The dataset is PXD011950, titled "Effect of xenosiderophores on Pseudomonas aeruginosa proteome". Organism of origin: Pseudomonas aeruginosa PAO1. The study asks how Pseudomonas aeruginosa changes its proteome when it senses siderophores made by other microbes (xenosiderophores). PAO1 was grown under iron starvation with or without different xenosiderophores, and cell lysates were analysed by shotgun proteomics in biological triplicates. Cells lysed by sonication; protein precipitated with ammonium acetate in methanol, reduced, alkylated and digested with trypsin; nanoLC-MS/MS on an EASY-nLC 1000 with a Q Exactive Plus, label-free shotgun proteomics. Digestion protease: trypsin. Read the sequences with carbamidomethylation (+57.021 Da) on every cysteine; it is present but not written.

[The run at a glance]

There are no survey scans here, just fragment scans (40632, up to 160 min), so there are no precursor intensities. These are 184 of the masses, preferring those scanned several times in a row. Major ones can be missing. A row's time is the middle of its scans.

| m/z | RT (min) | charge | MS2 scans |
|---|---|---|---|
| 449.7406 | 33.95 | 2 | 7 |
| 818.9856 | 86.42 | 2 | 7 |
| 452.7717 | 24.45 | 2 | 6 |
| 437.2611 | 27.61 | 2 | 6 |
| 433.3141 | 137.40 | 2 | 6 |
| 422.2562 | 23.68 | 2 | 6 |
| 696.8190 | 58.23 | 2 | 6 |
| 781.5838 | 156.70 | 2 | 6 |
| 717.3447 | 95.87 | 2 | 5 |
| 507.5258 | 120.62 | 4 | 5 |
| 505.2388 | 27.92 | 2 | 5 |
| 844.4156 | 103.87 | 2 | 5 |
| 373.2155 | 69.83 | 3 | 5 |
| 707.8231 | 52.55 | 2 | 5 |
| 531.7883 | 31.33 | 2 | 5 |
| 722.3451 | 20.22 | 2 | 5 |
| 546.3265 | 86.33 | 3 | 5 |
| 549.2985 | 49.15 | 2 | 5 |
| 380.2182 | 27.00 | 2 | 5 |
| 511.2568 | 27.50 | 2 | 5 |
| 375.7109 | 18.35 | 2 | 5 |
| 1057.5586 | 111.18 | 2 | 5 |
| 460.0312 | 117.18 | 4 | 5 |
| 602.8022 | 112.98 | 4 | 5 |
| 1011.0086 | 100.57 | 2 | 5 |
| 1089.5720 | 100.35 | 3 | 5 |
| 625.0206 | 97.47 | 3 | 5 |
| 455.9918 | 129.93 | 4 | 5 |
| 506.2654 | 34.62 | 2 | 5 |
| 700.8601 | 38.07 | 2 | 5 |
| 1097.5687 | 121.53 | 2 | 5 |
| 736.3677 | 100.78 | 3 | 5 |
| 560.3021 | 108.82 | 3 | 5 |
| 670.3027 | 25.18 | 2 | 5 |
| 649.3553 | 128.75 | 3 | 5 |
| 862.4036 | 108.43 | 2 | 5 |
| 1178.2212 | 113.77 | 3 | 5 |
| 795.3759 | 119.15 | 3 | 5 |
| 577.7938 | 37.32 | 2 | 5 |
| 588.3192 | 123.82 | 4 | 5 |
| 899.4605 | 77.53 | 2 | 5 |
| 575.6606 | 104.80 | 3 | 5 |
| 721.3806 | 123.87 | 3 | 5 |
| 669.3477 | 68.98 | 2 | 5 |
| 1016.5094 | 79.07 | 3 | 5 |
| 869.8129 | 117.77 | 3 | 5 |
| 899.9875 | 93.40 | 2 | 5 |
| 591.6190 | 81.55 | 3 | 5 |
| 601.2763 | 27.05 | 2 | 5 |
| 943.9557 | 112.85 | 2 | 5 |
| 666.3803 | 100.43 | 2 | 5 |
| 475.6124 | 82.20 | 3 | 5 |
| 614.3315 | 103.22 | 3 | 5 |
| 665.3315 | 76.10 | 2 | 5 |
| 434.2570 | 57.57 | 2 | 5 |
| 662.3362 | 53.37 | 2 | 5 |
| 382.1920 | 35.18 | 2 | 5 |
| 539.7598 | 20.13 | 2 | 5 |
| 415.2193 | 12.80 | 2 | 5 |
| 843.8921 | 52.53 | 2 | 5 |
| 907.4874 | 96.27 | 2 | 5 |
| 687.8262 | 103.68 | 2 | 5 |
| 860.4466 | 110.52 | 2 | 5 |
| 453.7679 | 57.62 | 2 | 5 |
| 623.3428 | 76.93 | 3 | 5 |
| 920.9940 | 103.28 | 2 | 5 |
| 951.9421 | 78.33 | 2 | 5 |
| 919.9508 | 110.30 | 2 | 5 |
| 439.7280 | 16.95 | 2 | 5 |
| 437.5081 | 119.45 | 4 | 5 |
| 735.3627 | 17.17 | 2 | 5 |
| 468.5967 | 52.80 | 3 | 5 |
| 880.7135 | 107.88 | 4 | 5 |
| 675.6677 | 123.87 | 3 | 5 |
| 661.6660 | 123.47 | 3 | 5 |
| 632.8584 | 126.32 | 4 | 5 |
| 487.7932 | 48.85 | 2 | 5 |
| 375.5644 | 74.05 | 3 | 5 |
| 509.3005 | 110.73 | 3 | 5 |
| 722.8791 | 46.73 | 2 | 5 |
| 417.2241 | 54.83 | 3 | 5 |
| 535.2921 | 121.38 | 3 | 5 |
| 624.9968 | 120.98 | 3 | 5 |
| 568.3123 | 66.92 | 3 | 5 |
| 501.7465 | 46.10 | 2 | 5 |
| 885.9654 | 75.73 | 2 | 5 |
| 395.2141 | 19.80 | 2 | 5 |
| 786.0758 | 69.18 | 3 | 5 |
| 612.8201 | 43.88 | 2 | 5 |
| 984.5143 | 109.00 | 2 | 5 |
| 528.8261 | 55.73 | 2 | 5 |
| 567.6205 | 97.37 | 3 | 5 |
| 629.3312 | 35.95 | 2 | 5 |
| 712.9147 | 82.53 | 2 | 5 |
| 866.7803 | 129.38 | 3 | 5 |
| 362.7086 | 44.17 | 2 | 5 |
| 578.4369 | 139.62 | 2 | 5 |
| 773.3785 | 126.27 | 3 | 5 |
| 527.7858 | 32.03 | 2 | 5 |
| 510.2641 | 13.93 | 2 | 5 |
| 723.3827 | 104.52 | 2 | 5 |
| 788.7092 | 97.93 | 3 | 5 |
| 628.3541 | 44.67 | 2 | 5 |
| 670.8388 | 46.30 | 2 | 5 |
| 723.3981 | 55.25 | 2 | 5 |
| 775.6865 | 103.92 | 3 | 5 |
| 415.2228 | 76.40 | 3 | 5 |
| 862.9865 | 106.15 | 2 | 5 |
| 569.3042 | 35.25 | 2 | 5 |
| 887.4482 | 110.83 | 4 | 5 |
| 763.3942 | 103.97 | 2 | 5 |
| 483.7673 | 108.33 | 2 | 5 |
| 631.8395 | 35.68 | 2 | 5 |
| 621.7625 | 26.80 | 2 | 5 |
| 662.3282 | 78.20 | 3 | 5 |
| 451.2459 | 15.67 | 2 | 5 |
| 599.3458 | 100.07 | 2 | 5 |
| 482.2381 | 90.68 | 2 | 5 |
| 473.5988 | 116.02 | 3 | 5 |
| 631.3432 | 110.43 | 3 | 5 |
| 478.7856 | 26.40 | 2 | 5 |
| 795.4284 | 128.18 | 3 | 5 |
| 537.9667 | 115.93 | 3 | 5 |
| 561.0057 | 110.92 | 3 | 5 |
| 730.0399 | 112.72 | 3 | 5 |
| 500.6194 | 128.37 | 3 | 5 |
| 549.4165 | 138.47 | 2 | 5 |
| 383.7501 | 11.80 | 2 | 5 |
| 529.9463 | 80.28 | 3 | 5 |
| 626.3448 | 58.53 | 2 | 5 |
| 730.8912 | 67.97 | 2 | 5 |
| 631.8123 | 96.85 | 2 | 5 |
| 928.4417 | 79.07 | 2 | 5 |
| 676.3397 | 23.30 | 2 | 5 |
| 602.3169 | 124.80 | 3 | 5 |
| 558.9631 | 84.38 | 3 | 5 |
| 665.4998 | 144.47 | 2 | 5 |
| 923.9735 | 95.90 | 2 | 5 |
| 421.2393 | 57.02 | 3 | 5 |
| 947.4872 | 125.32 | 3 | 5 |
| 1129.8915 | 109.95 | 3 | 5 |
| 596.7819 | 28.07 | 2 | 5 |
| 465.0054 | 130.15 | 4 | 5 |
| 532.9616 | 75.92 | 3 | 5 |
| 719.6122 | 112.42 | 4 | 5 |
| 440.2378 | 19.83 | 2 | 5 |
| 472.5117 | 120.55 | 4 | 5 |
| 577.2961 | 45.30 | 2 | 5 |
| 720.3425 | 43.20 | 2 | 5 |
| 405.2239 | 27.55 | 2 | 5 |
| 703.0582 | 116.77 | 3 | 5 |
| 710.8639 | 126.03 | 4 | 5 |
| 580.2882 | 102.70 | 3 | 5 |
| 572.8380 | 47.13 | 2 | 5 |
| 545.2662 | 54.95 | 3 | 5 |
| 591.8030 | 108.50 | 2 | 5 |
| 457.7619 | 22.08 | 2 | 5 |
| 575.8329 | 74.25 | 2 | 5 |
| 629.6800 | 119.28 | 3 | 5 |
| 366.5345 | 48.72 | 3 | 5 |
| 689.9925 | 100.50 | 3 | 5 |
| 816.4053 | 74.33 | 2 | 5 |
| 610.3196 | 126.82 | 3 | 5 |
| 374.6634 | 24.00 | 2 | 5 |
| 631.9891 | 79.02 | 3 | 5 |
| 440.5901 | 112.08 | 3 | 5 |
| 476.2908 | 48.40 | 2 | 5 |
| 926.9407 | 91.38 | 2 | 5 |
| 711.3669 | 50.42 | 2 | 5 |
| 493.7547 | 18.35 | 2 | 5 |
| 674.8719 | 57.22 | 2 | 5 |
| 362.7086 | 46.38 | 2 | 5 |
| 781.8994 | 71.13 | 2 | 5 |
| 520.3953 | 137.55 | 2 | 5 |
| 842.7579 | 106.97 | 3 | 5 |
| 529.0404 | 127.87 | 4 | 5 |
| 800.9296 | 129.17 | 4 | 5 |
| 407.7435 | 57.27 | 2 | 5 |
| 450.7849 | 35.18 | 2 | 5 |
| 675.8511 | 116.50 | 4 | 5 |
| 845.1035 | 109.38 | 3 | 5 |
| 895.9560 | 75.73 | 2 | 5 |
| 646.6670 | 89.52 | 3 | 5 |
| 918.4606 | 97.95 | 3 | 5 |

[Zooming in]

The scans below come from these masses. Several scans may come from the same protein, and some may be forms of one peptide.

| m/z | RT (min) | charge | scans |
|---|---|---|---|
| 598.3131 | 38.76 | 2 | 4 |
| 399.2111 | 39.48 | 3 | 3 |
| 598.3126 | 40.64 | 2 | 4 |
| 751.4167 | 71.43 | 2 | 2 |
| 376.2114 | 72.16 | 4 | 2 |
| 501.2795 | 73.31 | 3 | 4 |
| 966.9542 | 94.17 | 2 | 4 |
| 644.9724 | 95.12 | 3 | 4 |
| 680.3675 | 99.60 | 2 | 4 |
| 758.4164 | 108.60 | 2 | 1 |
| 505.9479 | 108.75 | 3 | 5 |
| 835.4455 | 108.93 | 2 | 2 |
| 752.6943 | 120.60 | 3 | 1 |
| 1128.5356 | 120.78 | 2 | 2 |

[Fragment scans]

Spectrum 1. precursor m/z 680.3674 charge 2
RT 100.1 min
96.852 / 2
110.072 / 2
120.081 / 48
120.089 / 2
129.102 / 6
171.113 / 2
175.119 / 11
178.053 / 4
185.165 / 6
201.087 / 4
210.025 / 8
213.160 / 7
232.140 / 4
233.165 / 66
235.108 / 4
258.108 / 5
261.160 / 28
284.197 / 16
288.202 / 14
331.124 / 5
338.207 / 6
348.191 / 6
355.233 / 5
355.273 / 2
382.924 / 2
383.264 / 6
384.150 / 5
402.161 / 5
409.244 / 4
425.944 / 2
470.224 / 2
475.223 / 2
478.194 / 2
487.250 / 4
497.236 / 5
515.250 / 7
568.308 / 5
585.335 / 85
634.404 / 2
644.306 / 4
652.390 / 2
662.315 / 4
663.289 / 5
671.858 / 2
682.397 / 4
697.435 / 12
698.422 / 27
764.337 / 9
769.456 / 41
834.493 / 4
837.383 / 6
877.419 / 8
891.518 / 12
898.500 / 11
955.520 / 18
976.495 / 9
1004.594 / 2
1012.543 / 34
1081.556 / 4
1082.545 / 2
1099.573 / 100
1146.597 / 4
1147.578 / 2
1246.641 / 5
Putative peptide: LFSGGEALPAELR (very high, 99%)
Matched peaks: y_11 = 1099.573, y_5 = 585.335, a_2 = 233.165, immonium F = 120.081, y_7 = 769.456, y_10 = 1012.543, b_2 = 261.160, y_6 = 698.422, y_9 = 955.520, y_2 = 288.202, y_1 = 175.119, y_8 = 898.500, b_3 = 348.191, int. SGGE = 331.124, y_5-NH3 = 568.308, int. GEA = 258.108, y_12 = 1246.641, b_7 = 662.315, int. FS = 235.108, int. EA = 201.087, y_11-H2O = 1081.556, b_7-H2O = 644.306, y_11-NH3 = 1082.545, precursor-NH3++ = 671.858

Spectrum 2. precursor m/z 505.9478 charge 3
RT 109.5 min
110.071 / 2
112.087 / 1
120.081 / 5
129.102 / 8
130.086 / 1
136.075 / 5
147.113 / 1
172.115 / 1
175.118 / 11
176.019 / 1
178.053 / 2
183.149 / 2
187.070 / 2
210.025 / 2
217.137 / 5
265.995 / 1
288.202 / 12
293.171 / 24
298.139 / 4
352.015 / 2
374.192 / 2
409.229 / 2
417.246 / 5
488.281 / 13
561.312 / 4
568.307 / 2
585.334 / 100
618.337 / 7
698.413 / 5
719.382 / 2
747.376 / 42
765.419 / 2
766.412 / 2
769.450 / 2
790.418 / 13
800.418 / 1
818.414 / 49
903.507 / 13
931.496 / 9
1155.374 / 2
Against scan 1, this peptide measures about 156.10 Da heavier. Recurring here: that scan's y_1, y_2, y_5, y_6 and y_7. Moved by the same mass: that scan's b_7 to 818.414 (b_8 here).
Putative peptide: RLFSGGEALPAELR (very high, 99%)
Matched peaks: y_5 = 585.334, b_8 = 818.414, b_7 = 747.376, y_5++ = 293.171, a_8 = 790.418, a_9 = 903.507, y_4 = 488.281, y_2 = 288.202, y_1 = 175.118, b_9 = 931.496, b_6 = 618.337, y_3 = 417.246, immonium F = 120.081, y_6 = 698.413, b_5 = 561.312, int. PAE = 298.139, y_5-NH3 = 568.307, int. GE = 187.070, b_7++ = 374.192, y_7 = 769.450, a_7 = 719.382, immonium R-NH3 = 112.087

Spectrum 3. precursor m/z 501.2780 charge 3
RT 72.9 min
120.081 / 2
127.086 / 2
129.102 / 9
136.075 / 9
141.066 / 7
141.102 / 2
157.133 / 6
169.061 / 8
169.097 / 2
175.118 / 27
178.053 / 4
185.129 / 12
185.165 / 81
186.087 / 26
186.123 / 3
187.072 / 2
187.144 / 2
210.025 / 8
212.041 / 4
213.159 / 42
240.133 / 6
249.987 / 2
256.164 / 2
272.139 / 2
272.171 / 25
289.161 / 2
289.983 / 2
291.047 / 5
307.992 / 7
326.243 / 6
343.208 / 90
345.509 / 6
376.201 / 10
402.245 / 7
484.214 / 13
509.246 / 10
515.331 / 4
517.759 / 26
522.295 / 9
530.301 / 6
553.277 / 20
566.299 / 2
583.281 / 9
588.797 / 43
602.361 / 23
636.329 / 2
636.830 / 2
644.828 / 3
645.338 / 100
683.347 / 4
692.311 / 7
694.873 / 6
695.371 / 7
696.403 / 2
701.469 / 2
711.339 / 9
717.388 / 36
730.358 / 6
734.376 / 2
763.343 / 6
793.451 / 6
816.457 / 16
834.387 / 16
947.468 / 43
Putative peptide: LVLAAPGEHRDPAR (very high, 99%)
Matched peaks: y_12++ = 645.338, y_3 = 343.208, a_2 = 185.165, y_11++ = 588.797, b_2 = 213.159, y_1 = 175.118, y_9++ = 517.759, y_10++ = 553.277, int. LA = 185.129, y_6++ = 376.201, y_9-NH3++ = 509.246, int. GE-H2O = 169.061, int. PGEHRD = 692.311, y_13++ 13C = 695.371, y_13++ = 694.873, b_3 = 326.243, int. AAP = 240.133, int. LA-CO = 157.133, int. LAA = 256.164, int. AP-CO = 141.102, int. GE = 187.072, y_12-NH3++ = 636.830, y_12-H2O++ = 636.329, int. AP = 169.097

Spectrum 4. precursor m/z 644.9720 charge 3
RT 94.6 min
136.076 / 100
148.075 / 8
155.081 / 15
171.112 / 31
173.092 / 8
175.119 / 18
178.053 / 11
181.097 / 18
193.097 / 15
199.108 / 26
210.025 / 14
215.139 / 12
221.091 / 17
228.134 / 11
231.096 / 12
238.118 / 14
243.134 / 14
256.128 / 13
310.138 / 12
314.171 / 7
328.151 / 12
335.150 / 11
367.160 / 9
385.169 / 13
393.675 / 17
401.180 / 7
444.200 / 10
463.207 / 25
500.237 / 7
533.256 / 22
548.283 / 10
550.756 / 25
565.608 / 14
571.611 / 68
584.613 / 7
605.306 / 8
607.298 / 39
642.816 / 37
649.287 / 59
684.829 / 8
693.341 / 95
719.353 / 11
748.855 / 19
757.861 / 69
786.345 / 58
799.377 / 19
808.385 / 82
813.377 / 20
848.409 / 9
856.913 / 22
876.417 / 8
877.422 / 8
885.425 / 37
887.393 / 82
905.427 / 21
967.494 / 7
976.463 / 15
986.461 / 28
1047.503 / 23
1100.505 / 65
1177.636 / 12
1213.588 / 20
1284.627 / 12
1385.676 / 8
Putative peptide: YGPTETAINVTHWQCR (very high, 99%)
Matched peaks: immonium Y = 136.076, y_11++ = 693.341, y_13++ = 808.385, y_6 = 887.393, y_12++ = 757.861, y_14+++ = 571.611, y_8 = 1100.505, b_6 = 649.287, y_5 = 786.345, y_9++ = 607.298, y_15++ = 885.425, b_12++ = 642.816, int. PT-CO = 171.112, y_7 = 986.461, int. PT = 199.108, y_3 = 463.207, y_8++ = 550.756, y_14++ = 856.913, y_9 = 1213.588, y_13-H2O++ = 799.377, y_12-H2O++ = 748.855, y_1 = 175.119, int. PT-H2O = 181.097, b_2 = 221.091, y_5++ = 393.675, a_2 = 193.097, int. GP = 155.081, int. GPT-H2O = 238.118, int. GPTE = 385.169, int. GPT = 256.128, b_12 = 1284.627, int. PTE = 328.151, int. TE = 231.096, int. PTE-H2O = 310.138, y_2 = 335.150, int. IN = 228.134, y_6++ = 444.200, y_11-NH3++ = 684.829, int. TA = 173.092, y_11 = 1385.676, y_15-H2O++ = 876.417, int. PTETA = 500.237, b_4-H2O = 401.180

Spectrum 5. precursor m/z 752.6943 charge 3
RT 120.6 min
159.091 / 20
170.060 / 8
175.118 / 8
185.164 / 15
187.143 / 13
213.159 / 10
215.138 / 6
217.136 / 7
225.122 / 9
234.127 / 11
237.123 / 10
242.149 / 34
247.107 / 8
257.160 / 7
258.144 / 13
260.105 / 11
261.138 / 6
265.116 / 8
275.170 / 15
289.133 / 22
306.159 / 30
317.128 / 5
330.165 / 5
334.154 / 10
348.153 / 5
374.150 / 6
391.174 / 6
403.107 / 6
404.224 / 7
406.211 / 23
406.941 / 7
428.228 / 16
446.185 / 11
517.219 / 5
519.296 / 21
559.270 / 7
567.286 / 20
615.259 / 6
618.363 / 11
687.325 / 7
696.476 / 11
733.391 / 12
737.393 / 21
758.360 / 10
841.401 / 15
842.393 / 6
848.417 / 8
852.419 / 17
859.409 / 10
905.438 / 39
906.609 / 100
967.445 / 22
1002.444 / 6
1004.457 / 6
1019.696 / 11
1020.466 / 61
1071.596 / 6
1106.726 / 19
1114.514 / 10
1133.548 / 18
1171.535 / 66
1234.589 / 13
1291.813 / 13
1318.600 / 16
Putative peptide: LQWMQATYTLDGDDVLMQK (very high, 99%)
Matched peaks: y_9 = 1020.466, y_8 = 905.438, b_2 = 242.149, y_3 = 406.211, y_4 = 519.296, immonium W = 159.091, y_10 = 1133.548, b_3 = 428.228, int. VL-CO = 185.164, y_2 = 275.170, b_7-H2O = 841.401, y_2-NH3 = 258.144, y_11 = 1234.589, int. TL-CO = 187.143, y_6 = 733.391, int. QWM = 446.185, y_5 = 618.363, int. MQ = 260.105, b_6 = 758.360, b_7 = 859.409, int. TY-CO = 237.123, int. VL = 213.159, b_2-NH3 = 225.122, int. TY-H2O = 247.107, int. TY = 265.116, y_7 = 848.417, y_2-H2O = 257.160, b_4 = 559.270, b_5 = 687.325, int. DGDD = 403.107, b_8-H2O = 1004.457, int. TL = 215.138, int. TLD = 330.165, int. WMQA = 517.219
Likely co-fragmented peptide: WFGFDDGIYSAAR (2+, m/z 752.85): y_1 = 175.118, b_2 = 334.154, b_3 = 391.174, y_4 = 404.224, y_5 = 567.286, y_7 = 737.393, y_8 = 852.419, y_9 = 967.445, y_10 = 1114.514, y_11 = 1171.535, y_12 = 1318.600

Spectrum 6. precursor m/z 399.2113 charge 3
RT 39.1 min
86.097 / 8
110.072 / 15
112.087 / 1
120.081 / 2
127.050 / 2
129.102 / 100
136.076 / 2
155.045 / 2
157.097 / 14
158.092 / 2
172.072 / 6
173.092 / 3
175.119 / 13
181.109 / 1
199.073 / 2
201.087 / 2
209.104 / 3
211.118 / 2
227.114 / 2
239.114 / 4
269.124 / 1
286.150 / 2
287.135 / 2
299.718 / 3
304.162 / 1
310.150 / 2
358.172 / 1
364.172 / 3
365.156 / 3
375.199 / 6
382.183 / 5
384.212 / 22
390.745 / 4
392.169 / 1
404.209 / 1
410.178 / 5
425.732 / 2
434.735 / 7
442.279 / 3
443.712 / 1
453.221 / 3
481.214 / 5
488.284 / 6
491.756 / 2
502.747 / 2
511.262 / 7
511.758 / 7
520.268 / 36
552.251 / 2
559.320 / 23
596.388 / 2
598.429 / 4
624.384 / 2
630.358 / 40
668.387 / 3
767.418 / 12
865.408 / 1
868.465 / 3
Putative peptide: GVGNTHAALAER (very high, 99%)
Matched peaks: a_2 = 129.102, y_6 = 630.358, y_10++ = 520.268, y_5 = 559.320, y_7++ = 384.212, immonium H = 110.072, b_2 = 157.097, y_1 = 175.119, y_7 = 767.418, immonium L/I = 86.097, y_10-NH3++ = 511.758, y_8++ = 434.735, b_11++ = 511.262, y_4 = 488.284, y_3 = 375.199, int. GN = 172.072, int. GNTH = 410.178, int. TH = 239.114, int. HA = 209.104, int. AE-CO = 173.092, y_8 = 868.465, y_8-H2O++ = 425.732, y_9++ = 491.756, int. AE = 201.087, y_2-H2O = 286.150, b_4-H2O = 310.150, b_11-NH3++ = 502.747, int. TH-CO = 211.118, y_2-NH3 = 287.135, y_1-NH3 = 158.092, int. HA-CO = 181.109, immonium R-NH3 = 112.087, y_3-NH3 = 358.172, y_2 = 304.162

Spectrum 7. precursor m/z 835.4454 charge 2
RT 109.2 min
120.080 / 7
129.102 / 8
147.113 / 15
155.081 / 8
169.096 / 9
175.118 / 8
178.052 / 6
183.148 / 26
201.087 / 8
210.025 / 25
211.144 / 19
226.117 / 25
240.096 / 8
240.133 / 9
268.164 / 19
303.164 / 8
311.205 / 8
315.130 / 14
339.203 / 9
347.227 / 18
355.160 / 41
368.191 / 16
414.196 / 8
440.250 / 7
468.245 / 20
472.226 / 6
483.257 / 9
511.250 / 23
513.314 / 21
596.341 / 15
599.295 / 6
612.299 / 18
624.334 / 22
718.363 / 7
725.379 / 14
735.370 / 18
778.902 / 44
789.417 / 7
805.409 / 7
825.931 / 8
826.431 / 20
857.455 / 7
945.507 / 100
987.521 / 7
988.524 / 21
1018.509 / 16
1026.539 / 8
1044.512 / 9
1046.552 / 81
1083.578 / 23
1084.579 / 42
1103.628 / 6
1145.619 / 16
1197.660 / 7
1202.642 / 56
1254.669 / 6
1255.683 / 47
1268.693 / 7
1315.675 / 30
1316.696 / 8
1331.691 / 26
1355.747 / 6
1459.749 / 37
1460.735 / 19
Putative peptide: LPGAEGVTPICLDSLK (very high, 99%)
Matched peaks: y_8 = 945.507, y_9 = 1046.552, y_11 = 1202.642, y_15++ = 778.902, int. PGAE = 355.160, y_14 = 1459.749, y_12 = 1331.691, a_2 = 183.148, int. PGA = 226.117, int. PGAEGV = 511.250, b_7 = 624.334, precursor-H2O++ = 826.431, b_5 = 468.245, b_3 = 268.164, b_2 = 211.144, y_3 = 347.227, y_6 = 735.370, y_10 = 1145.619, a_7 = 596.341, y_1 = 147.113, int. GAEG = 315.130, b_8 = 725.379, b_4 = 339.203, int. PG = 155.081, y_1-H2O = 129.102, a_4 = 311.205, int. AE = 201.087, a_5 = 440.250

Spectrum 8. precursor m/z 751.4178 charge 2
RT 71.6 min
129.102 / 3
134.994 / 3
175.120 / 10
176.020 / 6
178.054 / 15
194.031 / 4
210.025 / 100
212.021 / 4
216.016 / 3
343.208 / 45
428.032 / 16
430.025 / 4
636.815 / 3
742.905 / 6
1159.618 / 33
Putative peptide: LVLAAPGEHRDPAR (low, 60%)
Matched peaks: y_3 = 343.208, b_11 = 1159.618, y_1 = 175.120, precursor-NH3++ = 742.905, y_12-NH3++ = 636.815

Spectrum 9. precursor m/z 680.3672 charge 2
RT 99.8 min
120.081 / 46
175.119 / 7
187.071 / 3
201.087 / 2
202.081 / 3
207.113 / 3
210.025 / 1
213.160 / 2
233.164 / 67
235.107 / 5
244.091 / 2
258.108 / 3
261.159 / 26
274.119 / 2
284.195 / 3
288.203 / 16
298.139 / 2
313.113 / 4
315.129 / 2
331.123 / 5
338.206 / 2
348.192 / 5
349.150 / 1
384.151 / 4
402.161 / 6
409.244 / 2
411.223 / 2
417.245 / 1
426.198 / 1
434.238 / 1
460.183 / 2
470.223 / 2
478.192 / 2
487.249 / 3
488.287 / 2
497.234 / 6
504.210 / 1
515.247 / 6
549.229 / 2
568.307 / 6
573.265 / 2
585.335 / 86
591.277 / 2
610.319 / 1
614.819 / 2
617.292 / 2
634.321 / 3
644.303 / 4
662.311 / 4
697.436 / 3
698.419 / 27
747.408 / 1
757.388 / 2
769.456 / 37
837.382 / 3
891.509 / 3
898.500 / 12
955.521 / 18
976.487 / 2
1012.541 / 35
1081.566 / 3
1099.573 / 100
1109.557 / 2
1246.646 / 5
The same precursor as scan 1 and at about the same time. Recurring here: that scan's y_5, y_6, y_7, y_8, y_9, y_10, y_11 and y_12.
Putative peptide: LFSGGEALPAELR (very high, 99%)
Matched peaks: y_11 = 1099.573, y_5 = 585.335, a_2 = 233.164, immonium F = 120.081, y_7 = 769.456, y_10 = 1012.541, y_6 = 698.419, b_2 = 261.159, y_9 = 955.521, y_2 = 288.203, y_8 = 898.500, y_1 = 175.119, y_5-NH3 = 568.307, int. FS = 235.107, int. SGGE = 331.123, y_12 = 1246.646, b_3 = 348.192, b_7 = 662.311, b_7-H2O = 644.303, y_11-H2O = 1081.566, int. GEA = 258.108, int. SGG = 202.081, int. GE = 187.071, int. FS-CO = 207.113, a_7 = 634.321, y_4 = 488.287, int. GGEA = 315.129, b_6-H2O = 573.265, int. GGE = 244.091, y_12-H2O++ = 614.819, int. EA = 201.087, int. PAE = 298.139, int. EALP = 411.223, b_8-H2O = 757.388, b_6 = 591.277, int. FSGG = 349.150, y_3 = 417.245

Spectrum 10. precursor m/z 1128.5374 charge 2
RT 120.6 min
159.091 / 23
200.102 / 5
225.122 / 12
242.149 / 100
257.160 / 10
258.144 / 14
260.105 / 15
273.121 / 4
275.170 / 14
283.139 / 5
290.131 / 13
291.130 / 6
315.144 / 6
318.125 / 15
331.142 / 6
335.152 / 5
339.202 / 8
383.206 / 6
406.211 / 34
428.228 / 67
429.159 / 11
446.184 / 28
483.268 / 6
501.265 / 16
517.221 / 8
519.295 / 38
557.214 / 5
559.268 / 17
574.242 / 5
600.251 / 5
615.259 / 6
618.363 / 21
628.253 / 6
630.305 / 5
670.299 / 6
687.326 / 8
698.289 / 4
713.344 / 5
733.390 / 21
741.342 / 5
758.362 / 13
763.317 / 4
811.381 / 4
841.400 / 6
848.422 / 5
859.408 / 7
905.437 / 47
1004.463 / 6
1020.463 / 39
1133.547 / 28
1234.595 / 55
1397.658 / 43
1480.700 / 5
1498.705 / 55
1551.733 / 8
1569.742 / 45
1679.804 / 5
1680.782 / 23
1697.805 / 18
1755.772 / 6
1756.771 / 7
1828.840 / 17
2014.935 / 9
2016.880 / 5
The same neutral mass as scan 5, at another charge and at about the same time. The peaks in common include that scan's y_4, y_5, y_6, y_7, y_8, y_9, y_10 and y_11.
Putative peptide: LQWMQATYTLDGDDVLMQK (very high, 99%)
Matched peaks: b_2 = 242.149, b_3 = 428.228, y_13 = 1498.705, y_11 = 1234.595, y_8 = 905.437, y_14 = 1569.742, y_12 = 1397.658, y_9 = 1020.463, y_4 = 519.295, y_3 = 406.211, y_10 = 1133.547, int. QWM = 446.184, y_15-NH3 = 1680.782, immonium W = 159.091, y_5 = 618.363, y_6 = 733.390, y_15 = 1697.805, y_16 = 1828.840, b_4 = 559.268, int. WM = 318.125, int. MQ = 260.105, y_2 = 275.170, y_2-NH3 = 258.144, int. WM-CO = 290.131, b_6 = 758.362, b_2-NH3 = 225.122, y_2-H2O = 257.160, y_17 = 2014.935, int. WMQA = 517.221, y_14-H2O = 1551.733, b_5 = 687.326, b_7 = 859.408, b_7-H2O = 841.400, b_5-NH3 = 670.299, b_8-H2O = 1004.463, int. QW = 315.144, int. MQA = 331.142, int. QWMQ = 574.242, y_7 = 848.422, y_15-H2O = 1679.804, b_6-NH3 = 741.342, int. QA = 200.102, y_13-H2O = 1480.700

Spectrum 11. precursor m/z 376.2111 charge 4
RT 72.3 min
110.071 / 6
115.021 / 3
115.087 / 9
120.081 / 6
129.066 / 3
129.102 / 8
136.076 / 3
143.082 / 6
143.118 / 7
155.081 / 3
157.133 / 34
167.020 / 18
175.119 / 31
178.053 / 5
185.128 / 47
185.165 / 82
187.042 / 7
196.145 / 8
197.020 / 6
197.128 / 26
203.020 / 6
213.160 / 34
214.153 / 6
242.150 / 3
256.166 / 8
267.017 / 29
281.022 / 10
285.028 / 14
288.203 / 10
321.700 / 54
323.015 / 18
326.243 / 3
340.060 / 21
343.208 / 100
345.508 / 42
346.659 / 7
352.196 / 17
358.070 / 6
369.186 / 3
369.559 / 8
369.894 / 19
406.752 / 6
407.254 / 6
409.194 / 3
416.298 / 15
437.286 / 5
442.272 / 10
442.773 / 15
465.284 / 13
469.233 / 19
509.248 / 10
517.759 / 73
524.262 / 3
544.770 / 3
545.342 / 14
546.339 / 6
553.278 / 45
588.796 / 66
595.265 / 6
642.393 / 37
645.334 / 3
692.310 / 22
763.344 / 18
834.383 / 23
The same neutral mass as scan 3, in a different charge state. The peaks in common include that scan's b_2, b_3, y_1, y_3, y_9++, y_10++, y_11++ and y_12++.
Putative peptide: LVLAAPGEHRDPAR (very high, 99%)
Matched peaks: y_3 = 343.208, a_2 = 185.165, y_9++ = 517.759, y_11++ = 588.796, int. LA = 185.128, y_10++ = 553.278, y_9+++ = 345.508, int. LA-CO = 157.133, b_2 = 213.160, y_1 = 175.119, int. PGEHRD = 692.310, y_8++ = 469.233, y_9-NH3++ = 509.248, int. AA-CO = 115.087, int. LAA = 256.166, immonium H = 110.071, int. AA = 143.082, y_10+++ = 369.186, b_3 = 326.243, y_10-NH3++ = 544.770, int. HRD = 409.194, y_12++ = 645.334, int. PG = 155.081

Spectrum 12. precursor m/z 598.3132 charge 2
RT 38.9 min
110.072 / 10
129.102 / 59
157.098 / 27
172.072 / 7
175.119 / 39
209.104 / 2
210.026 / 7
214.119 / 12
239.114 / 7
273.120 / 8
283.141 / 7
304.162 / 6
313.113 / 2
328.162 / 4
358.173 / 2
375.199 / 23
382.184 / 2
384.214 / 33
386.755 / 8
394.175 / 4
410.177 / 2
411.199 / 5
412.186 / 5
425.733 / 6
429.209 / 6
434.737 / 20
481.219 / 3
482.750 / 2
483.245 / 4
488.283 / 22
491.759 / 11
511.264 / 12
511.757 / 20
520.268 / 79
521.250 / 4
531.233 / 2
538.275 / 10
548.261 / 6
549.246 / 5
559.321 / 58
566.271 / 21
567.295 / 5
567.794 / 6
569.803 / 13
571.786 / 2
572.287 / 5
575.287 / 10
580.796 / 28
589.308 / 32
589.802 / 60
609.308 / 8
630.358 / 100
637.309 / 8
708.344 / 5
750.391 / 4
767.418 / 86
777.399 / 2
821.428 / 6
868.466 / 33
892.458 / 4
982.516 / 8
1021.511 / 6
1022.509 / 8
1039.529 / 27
The same neutral mass as scan 6, in a different charge state and at about the same time. Shared peaks include scan 6's y_5, y_6, y_7, y_7++, y_8, y_8++, y_9++ and y_10++.
Putative peptide: GVGNTHAALAER (very high, 99%)
Matched peaks: y_6 = 630.358, y_7 = 767.418, y_10++ = 520.268, precursor-NH3++ = 589.802, a_2 = 129.102, y_5 = 559.321, y_1 = 175.119, y_8 = 868.466, y_7++ = 384.214, precursor-H2O++ = 589.308, b_2 = 157.098, y_10 = 1039.529, y_3 = 375.199, y_4 = 488.283, b_6 = 566.271, y_8++ = 434.737, y_10-NH3++ = 511.757, y_11++ = 569.803, b_3 = 214.119, y_9++ = 491.759, a_6 = 538.275, immonium H = 110.072, int. GNT = 273.120, b_7 = 637.309, y_10-NH3 = 1022.509, a_7 = 609.308, y_9 = 982.516, int. GN = 172.072, int. TH = 239.114, b_11 = 1021.511, y_8-H2O++ = 425.733, b_6-H2O = 548.261, b_5 = 429.209, b_9 = 821.428, y_2 = 304.162, b_8 = 708.344, b_5-H2O = 411.199, b_6-NH3 = 549.246, b_5-NH3 = 412.186, y_9-NH3++ = 483.245, y_7-NH3 = 750.391, b_4 = 328.162, b_10 = 892.458, y_9-H2O++ = 482.750, int. GNTH = 410.177, y_3-NH3 = 358.173, int. HA = 209.104

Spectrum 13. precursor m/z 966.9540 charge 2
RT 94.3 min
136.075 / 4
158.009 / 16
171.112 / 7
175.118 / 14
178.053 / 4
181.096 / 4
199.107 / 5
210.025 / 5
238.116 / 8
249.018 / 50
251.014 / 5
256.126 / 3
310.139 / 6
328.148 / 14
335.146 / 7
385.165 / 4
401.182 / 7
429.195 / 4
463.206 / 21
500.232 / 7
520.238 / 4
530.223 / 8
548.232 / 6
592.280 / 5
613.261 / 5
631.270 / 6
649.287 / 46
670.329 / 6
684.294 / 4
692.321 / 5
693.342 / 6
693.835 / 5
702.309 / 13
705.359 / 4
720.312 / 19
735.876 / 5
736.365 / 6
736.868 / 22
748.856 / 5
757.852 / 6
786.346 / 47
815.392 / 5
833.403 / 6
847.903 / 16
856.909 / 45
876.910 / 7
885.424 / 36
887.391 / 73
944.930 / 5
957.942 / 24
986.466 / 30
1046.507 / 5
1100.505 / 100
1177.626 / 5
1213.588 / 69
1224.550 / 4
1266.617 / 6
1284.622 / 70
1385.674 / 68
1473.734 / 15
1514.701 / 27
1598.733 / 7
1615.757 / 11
The same neutral mass as scan 4, in a different charge state and at about the same time. Shared peaks include scan 4's y_7, y_8, y_9, y_11, y_11++, y_12++, y_14++ and y_15++.
Putative peptide: YGPTETAINVTHWQCR (very high, 99%)
Matched peaks: y_8 = 1100.505, y_6 = 887.391, b_12 = 1284.622, y_9 = 1213.588, y_11 = 1385.674, y_5 = 786.346, b_6 = 649.287, y_14++ = 856.909, y_15++ = 885.424, y_7 = 986.466, y_12 = 1514.701, precursor-H2O++ = 957.942, y_3 = 463.206, b_7 = 720.312, y_14-H2O++ = 847.903, int. PTE = 328.148, y_1 = 175.118, b_7-H2O = 702.309, y_13 = 1615.757, b_5-H2O = 530.223, int. GPT-H2O = 238.116, y_2 = 335.146, b_14 = 1598.733, b_4-H2O = 401.182, int. PT-CO = 171.112, int. PTETA = 500.232, y_15-NH3++ = 876.910, b_6-H2O = 631.270, int. PTE-H2O = 310.139, y_12++ = 757.852, b_8 = 833.403, b_5 = 548.232, b_12-H2O = 1266.617, y_11++ = 693.342, int. PT = 199.107, b_10 = 1046.507, b_8-H2O = 815.392, y_12-H2O++ = 748.856, a_7 = 692.321, immonium Y = 136.075, a_5 = 520.238, int. PT-H2O = 181.096, int. PTET = 429.195, int. GPT = 256.126

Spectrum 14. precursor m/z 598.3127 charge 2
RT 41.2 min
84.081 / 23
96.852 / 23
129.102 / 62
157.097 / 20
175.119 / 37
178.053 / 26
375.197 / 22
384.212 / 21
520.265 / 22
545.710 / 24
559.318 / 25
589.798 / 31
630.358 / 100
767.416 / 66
The same precursor as scan 12, but 2 min later. Shared peaks include that scan's b_2, y_1, y_3, y_5, y_6, y_7, y_7++ and y_10++.
Putative peptide: GVGNTHAALAER (very high, 99%)
Matched peaks: y_6 = 630.358, y_7 = 767.416, a_2 = 129.102, y_1 = 175.119, precursor-NH3++ = 589.798, y_5 = 559.318, y_3 = 375.197, y_10++ = 520.265, y_7++ = 384.212, b_2 = 157.097

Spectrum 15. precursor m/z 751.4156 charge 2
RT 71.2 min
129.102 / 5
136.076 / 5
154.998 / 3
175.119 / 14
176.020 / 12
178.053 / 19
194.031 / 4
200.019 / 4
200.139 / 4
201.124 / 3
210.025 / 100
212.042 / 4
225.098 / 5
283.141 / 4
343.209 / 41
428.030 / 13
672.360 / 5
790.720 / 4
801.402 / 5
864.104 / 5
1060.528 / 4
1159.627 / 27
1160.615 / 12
Putative peptide: LVLAAPGEHRDPAR (low, 60%)
Matched peaks: y_3 = 343.209, b_11 = 1159.627, y_1 = 175.119

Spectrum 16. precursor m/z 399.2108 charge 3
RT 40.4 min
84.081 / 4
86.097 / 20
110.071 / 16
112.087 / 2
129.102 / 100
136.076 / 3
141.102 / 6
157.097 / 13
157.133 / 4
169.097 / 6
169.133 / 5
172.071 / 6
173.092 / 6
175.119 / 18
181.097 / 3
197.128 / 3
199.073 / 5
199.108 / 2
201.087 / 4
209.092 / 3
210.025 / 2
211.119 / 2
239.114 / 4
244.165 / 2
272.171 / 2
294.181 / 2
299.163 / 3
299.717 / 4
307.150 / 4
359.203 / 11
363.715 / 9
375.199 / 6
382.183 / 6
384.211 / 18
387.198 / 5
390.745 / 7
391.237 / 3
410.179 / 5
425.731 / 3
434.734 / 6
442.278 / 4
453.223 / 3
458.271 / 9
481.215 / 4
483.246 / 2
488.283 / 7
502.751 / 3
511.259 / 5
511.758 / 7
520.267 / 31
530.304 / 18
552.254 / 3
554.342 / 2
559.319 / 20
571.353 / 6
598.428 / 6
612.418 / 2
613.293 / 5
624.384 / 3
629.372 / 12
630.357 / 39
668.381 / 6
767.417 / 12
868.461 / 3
Same neutral mass as scan 14, in a different charge state. Shared peaks include scan 14's b_2, y_1, y_3, y_5, y_6, y_7, y_7++ and y_10++.
Putative peptide: GVGNTHAALAER (very high, 99%)
Matched peaks: a_2 = 129.102, y_6 = 630.357, y_10++ = 520.267, immonium L/I = 86.097, y_5 = 559.319, y_1 = 175.119, y_7++ = 384.211, immonium H = 110.071, b_2 = 157.097, y_7 = 767.417, y_10-NH3++ = 511.758, y_4 = 488.283, y_8++ = 434.734, int. AE-CO = 173.092, int. GN = 172.071, y_3 = 375.199, int. GNTH = 410.179, b_11++ = 511.259, int. TH = 239.114, int. AE = 201.087, y_8 = 868.461, y_8-H2O++ = 425.731, int. TH-CO = 211.119, y_9-NH3++ = 483.246, immonium R-NH3 = 112.087

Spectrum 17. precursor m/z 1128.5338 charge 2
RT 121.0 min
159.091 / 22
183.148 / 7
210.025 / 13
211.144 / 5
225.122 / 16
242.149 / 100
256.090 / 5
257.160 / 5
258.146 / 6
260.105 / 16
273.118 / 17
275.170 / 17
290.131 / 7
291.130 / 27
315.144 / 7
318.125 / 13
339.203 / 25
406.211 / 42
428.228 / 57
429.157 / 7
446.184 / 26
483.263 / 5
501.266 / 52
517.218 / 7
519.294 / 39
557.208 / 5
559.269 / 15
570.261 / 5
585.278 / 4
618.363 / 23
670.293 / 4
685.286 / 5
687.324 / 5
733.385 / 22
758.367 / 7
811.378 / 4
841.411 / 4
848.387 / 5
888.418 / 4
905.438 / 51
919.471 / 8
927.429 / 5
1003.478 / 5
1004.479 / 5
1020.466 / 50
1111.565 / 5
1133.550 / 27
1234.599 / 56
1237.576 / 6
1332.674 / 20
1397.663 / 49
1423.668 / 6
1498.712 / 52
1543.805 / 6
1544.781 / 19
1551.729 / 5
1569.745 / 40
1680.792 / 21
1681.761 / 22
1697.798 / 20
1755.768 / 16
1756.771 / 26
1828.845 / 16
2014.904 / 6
Same precursor as scan 10 and at about the same time. Recurring here: that scan's y_10, y_11, y_12, y_13, y_14, y_15, y_16 and y_17.
Putative peptide: LQWMQATYTLDGDDVLMQK (very high, 99%)
Matched peaks: b_2 = 242.149, b_3 = 428.228, y_11 = 1234.599, y_13 = 1498.712, y_8 = 905.438, y_9 = 1020.466, y_12 = 1397.663, y_3 = 406.211, y_14 = 1569.745, y_4 = 519.294, y_10 = 1133.550, int. QWM = 446.184, y_5 = 618.363, immonium W = 159.091, y_6 = 733.385, y_15-NH3 = 1680.792, y_15 = 1697.798, y_2 = 275.170, y_16 = 1828.845, int. MQ = 260.105, b_2-NH3 = 225.122, b_4 = 559.269, int. WM = 318.125, b_6 = 758.367, int. WMQA = 517.218, int. QW = 315.144, int. WM-CO = 290.131, y_17 = 2014.904, y_2-NH3 = 258.146, y_14-H2O = 1551.729, b_5 = 687.324, y_2-H2O = 257.160, b_5-NH3 = 670.293, b_7-H2O = 841.411, y_8-NH3 = 888.418

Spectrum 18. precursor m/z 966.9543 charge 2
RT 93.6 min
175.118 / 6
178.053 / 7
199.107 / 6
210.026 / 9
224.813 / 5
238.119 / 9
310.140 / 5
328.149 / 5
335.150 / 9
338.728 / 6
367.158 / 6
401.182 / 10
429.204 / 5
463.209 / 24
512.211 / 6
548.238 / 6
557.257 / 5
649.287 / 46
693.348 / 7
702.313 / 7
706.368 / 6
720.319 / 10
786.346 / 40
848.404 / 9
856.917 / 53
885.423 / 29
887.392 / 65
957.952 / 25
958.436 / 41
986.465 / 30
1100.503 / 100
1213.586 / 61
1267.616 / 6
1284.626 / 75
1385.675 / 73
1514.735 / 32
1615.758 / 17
Same neutral mass as scan 4, at another charge. Shared peaks include scan 4's y_6, y_7, y_8, y_9, y_11, y_11++, y_14++ and y_15++.
Putative peptide: YGPTETAINVTHWQCR (very high, 99%)
Matched peaks: y_8 = 1100.503, b_12 = 1284.626, y_11 = 1385.675, y_6 = 887.392, y_9 = 1213.586, y_14++ = 856.917, b_6 = 649.287, precursor-NH3++ = 958.436, y_5 = 786.346, y_12 = 1514.735, y_7 = 986.465, y_15++ = 885.423, precursor-H2O++ = 957.952, y_3 = 463.209, y_13 = 1615.758, b_4-H2O = 401.182, b_7 = 720.319, y_14-NH3++ = 848.404, y_2 = 335.150, y_11++ = 693.348, b_7-H2O = 702.313, b_12-NH3 = 1267.616, y_1 = 175.118, int. PT = 199.107, b_5 = 548.238, int. PTE = 328.149, int. PTE-H2O = 310.140

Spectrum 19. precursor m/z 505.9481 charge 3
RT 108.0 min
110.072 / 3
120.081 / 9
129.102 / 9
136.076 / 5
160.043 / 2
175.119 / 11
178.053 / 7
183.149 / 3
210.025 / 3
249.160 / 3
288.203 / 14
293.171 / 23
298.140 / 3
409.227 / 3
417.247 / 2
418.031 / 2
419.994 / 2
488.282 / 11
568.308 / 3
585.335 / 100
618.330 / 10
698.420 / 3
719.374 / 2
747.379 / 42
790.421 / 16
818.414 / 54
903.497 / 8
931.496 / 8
The same precursor as scan 2. Recurring here: that scan's b_9, y_1, y_2, y_3, y_4, y_5, y_5++ and y_6.
Putative peptide: RLFSGGEALPAELR (very high, 99%)
Matched peaks: y_5 = 585.335, b_8 = 818.414, b_7 = 747.379, y_5++ = 293.171, a_8 = 790.421, y_2 = 288.203, y_4 = 488.282, y_1 = 175.119, b_6 = 618.330, immonium F = 120.081, b_9 = 931.496, a_9 = 903.497, y_5-NH3 = 568.308, y_6 = 698.420, int. PAE = 298.140, y_3 = 417.247

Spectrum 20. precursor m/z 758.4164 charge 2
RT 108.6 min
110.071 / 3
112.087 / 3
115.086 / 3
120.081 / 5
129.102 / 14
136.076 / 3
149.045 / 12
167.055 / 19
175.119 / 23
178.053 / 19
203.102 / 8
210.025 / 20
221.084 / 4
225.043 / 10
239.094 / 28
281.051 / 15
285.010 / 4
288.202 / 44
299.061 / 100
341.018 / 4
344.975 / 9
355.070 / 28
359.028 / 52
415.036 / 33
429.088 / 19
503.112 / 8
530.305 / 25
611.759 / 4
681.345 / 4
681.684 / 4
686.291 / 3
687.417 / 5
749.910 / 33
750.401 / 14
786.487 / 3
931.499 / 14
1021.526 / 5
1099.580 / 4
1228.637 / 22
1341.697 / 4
Same neutral mass as scan 2, in a different charge state. Recurring here: scan 2's b_9, y_1 and y_2.
Putative peptide: RLFSGGEALPAELR (high, 90%)
Matched peaks: y_2 = 288.202, precursor-NH3++ = 749.910, y_1 = 175.119, b_12 = 1228.637, b_9 = 931.499, immonium F = 120.081, b_13 = 1341.697, b_11 = 1099.580, immonium R-NH3 = 112.087

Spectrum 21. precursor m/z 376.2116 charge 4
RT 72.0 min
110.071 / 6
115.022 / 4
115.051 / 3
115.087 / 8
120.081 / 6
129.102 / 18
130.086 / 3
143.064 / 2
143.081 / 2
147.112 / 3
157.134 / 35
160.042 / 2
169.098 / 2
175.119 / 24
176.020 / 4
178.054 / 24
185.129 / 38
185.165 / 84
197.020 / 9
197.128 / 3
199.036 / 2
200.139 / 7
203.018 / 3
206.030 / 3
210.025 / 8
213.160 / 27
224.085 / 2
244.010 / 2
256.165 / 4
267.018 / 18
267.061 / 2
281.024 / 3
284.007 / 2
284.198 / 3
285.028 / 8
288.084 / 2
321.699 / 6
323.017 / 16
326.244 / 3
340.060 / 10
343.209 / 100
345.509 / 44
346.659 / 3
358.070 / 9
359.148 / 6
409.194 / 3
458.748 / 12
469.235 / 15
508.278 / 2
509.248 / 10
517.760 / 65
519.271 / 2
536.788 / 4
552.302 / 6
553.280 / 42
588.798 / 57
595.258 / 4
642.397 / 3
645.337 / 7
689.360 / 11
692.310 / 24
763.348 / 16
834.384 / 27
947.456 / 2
The same precursor as scan 11 and at about the same time. Recurring here: that scan's y_1, y_3, y_8++, y_9++, y_9+++, y_10++, y_11++ and y_12++.
Putative peptide: LVLAAPGEHRDPAR (very high, 99%)
Matched peaks: y_3 = 343.209, a_2 = 185.165, y_9++ = 517.760, y_11++ = 588.798, y_9+++ = 345.509, y_10++ = 553.280, int. LA = 185.129, int. LA-CO = 157.134, b_2 = 213.160, y_1 = 175.119, int. PGEHRD = 692.310, y_8++ = 469.235, y_9-NH3++ = 509.248, int. AA-CO = 115.087, y_12++ = 645.337, immonium H = 110.071, int. LAA = 256.165, int. HRD = 409.194, b_3 = 326.244, int. VLA = 284.198, int. AA = 143.081, int. AP = 169.098

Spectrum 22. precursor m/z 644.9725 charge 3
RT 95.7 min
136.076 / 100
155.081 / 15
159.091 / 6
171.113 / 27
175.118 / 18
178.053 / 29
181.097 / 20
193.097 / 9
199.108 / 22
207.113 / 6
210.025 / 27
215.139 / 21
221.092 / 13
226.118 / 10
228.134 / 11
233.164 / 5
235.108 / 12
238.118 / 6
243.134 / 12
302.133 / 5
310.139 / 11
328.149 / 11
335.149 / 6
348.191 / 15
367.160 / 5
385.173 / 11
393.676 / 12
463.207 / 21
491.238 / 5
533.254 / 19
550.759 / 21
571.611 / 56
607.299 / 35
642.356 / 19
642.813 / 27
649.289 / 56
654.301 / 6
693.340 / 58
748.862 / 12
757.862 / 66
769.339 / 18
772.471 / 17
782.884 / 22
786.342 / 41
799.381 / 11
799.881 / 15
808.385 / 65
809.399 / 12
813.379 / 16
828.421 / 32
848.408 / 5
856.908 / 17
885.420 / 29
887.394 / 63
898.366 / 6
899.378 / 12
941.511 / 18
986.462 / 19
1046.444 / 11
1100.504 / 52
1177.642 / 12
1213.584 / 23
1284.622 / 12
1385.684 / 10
Same precursor as scan 4. Recurring here: scan 4's y_9++, y_11, y_11++, y_12++, y_13++, y_14++, y_14+++ and y_15++.
Putative peptide: YGPTETAINVTHWQCR (very high, 99%)
Matched peaks: immonium Y = 136.076, y_12++ = 757.862, y_13++ = 808.385, y_6 = 887.394, y_11++ = 693.340, y_14+++ = 571.611, y_8 = 1100.504, y_5 = 786.342, y_9++ = 607.299, y_15++ = 885.420, b_12++ = 642.813, int. PT-CO = 171.113, y_9 = 1213.584, int. PT = 199.108, y_8++ = 550.759, y_3 = 463.207, int. PT-H2O = 181.097, y_7 = 986.462, y_1 = 175.118, y_14++ = 856.908, int. GP = 155.081, b_14++ = 799.881, b_2 = 221.092, y_5++ = 393.676, y_12-H2O++ = 748.862, b_12 = 1284.622, int. PTE-H2O = 310.139, int. IN = 228.134, int. GPTE = 385.173, y_13-H2O++ = 799.381, int. PTE = 328.149, y_11 = 1385.684, a_2 = 193.097, immonium W = 159.091, y_2 = 335.149, int. ETA = 302.133

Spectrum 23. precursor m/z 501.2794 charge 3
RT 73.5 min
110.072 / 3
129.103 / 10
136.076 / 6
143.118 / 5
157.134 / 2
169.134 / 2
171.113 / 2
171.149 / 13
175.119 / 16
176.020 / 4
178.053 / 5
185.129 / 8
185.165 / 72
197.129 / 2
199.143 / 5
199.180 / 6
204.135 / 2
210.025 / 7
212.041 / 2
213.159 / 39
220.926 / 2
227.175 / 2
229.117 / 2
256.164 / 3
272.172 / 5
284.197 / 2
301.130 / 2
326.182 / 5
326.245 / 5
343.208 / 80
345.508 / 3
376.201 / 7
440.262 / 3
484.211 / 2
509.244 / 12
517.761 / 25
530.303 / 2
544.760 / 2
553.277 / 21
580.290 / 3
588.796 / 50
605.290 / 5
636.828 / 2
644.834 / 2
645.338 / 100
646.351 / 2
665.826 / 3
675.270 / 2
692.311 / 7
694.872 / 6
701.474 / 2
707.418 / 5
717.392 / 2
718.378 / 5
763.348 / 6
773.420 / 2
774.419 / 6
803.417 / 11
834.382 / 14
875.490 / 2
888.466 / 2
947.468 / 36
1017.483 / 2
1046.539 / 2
Same neutral mass as scan 21, in a different charge state. The peaks in common include that scan's b_2, b_3, y_1, y_3, y_9++, y_10++, y_11++ and y_12++.
Putative peptide: LVLAAPGEHRDPAR (very high, 99%)
Matched peaks: y_12++ = 645.338, y_3 = 343.208, a_2 = 185.165, y_11++ = 588.796, b_2 = 213.159, y_9++ = 517.761, y_10++ = 553.277, y_1 = 175.119, y_9-NH3++ = 509.244, int. LA = 185.129, y_6++ = 376.201, int. PGEHRD = 692.311, y_13++ = 694.872, b_3 = 326.245, y_3-NH3 = 326.182, immonium H = 110.072, int. LAA = 256.164, int. LA-CO = 157.134, y_10-NH3++ = 544.760, y_9-NH3 = 1017.483, int. VLA = 284.197, y_12-NH3++ = 636.828

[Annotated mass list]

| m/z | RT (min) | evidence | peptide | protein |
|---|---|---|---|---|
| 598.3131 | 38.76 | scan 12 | GVGNTHAALAER | pvdL |
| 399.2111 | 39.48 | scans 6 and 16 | GVGNTHAALAER | pvdL |
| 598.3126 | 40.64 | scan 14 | GVGNTHAALAER | pvdL |
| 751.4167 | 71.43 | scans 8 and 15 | LVLAAPGEHRDPAR (uncertain) | pvdL, if the peptide is right |
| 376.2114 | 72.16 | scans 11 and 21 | LVLAAPGEHRDPAR | pvdL |
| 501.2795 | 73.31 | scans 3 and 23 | LVLAAPGEHRDPAR | pvdL |
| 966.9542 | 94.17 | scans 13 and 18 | YGPTETAINVTHWQCR | pvdL |
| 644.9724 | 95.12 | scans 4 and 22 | YGPTETAINVTHWQCR | pvdL |
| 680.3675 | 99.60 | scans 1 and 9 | LFSGGEALPAELR | pvdL |
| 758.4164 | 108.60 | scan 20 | RLFSGGEALPAELR | pvdL |
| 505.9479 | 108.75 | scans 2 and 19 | RLFSGGEALPAELR | pvdL |
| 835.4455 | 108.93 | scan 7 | LPGAEGVTPICLDSLK | pvdL |
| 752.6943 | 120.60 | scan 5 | LQWMQATYTLDGDDVLMQK | pvdL |
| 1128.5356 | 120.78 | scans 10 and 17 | LQWMQATYTLDGDDVLMQK | pvdL |

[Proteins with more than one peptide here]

- Scans 1, 2, 3, 4, 5, 6, 7, 9, 10, 11, 12, 13, 14, 16, 17, 18, 19, 20, 21, 22 and 23: 7 peptides of PvdL (pvdL, Q9I157). These scans cover residues 1239-1254, 1287-1317, 1339-1352, 1389-1402 and 1418-1433 of its 4342 residues. Scans 8 and 15 may belong here too.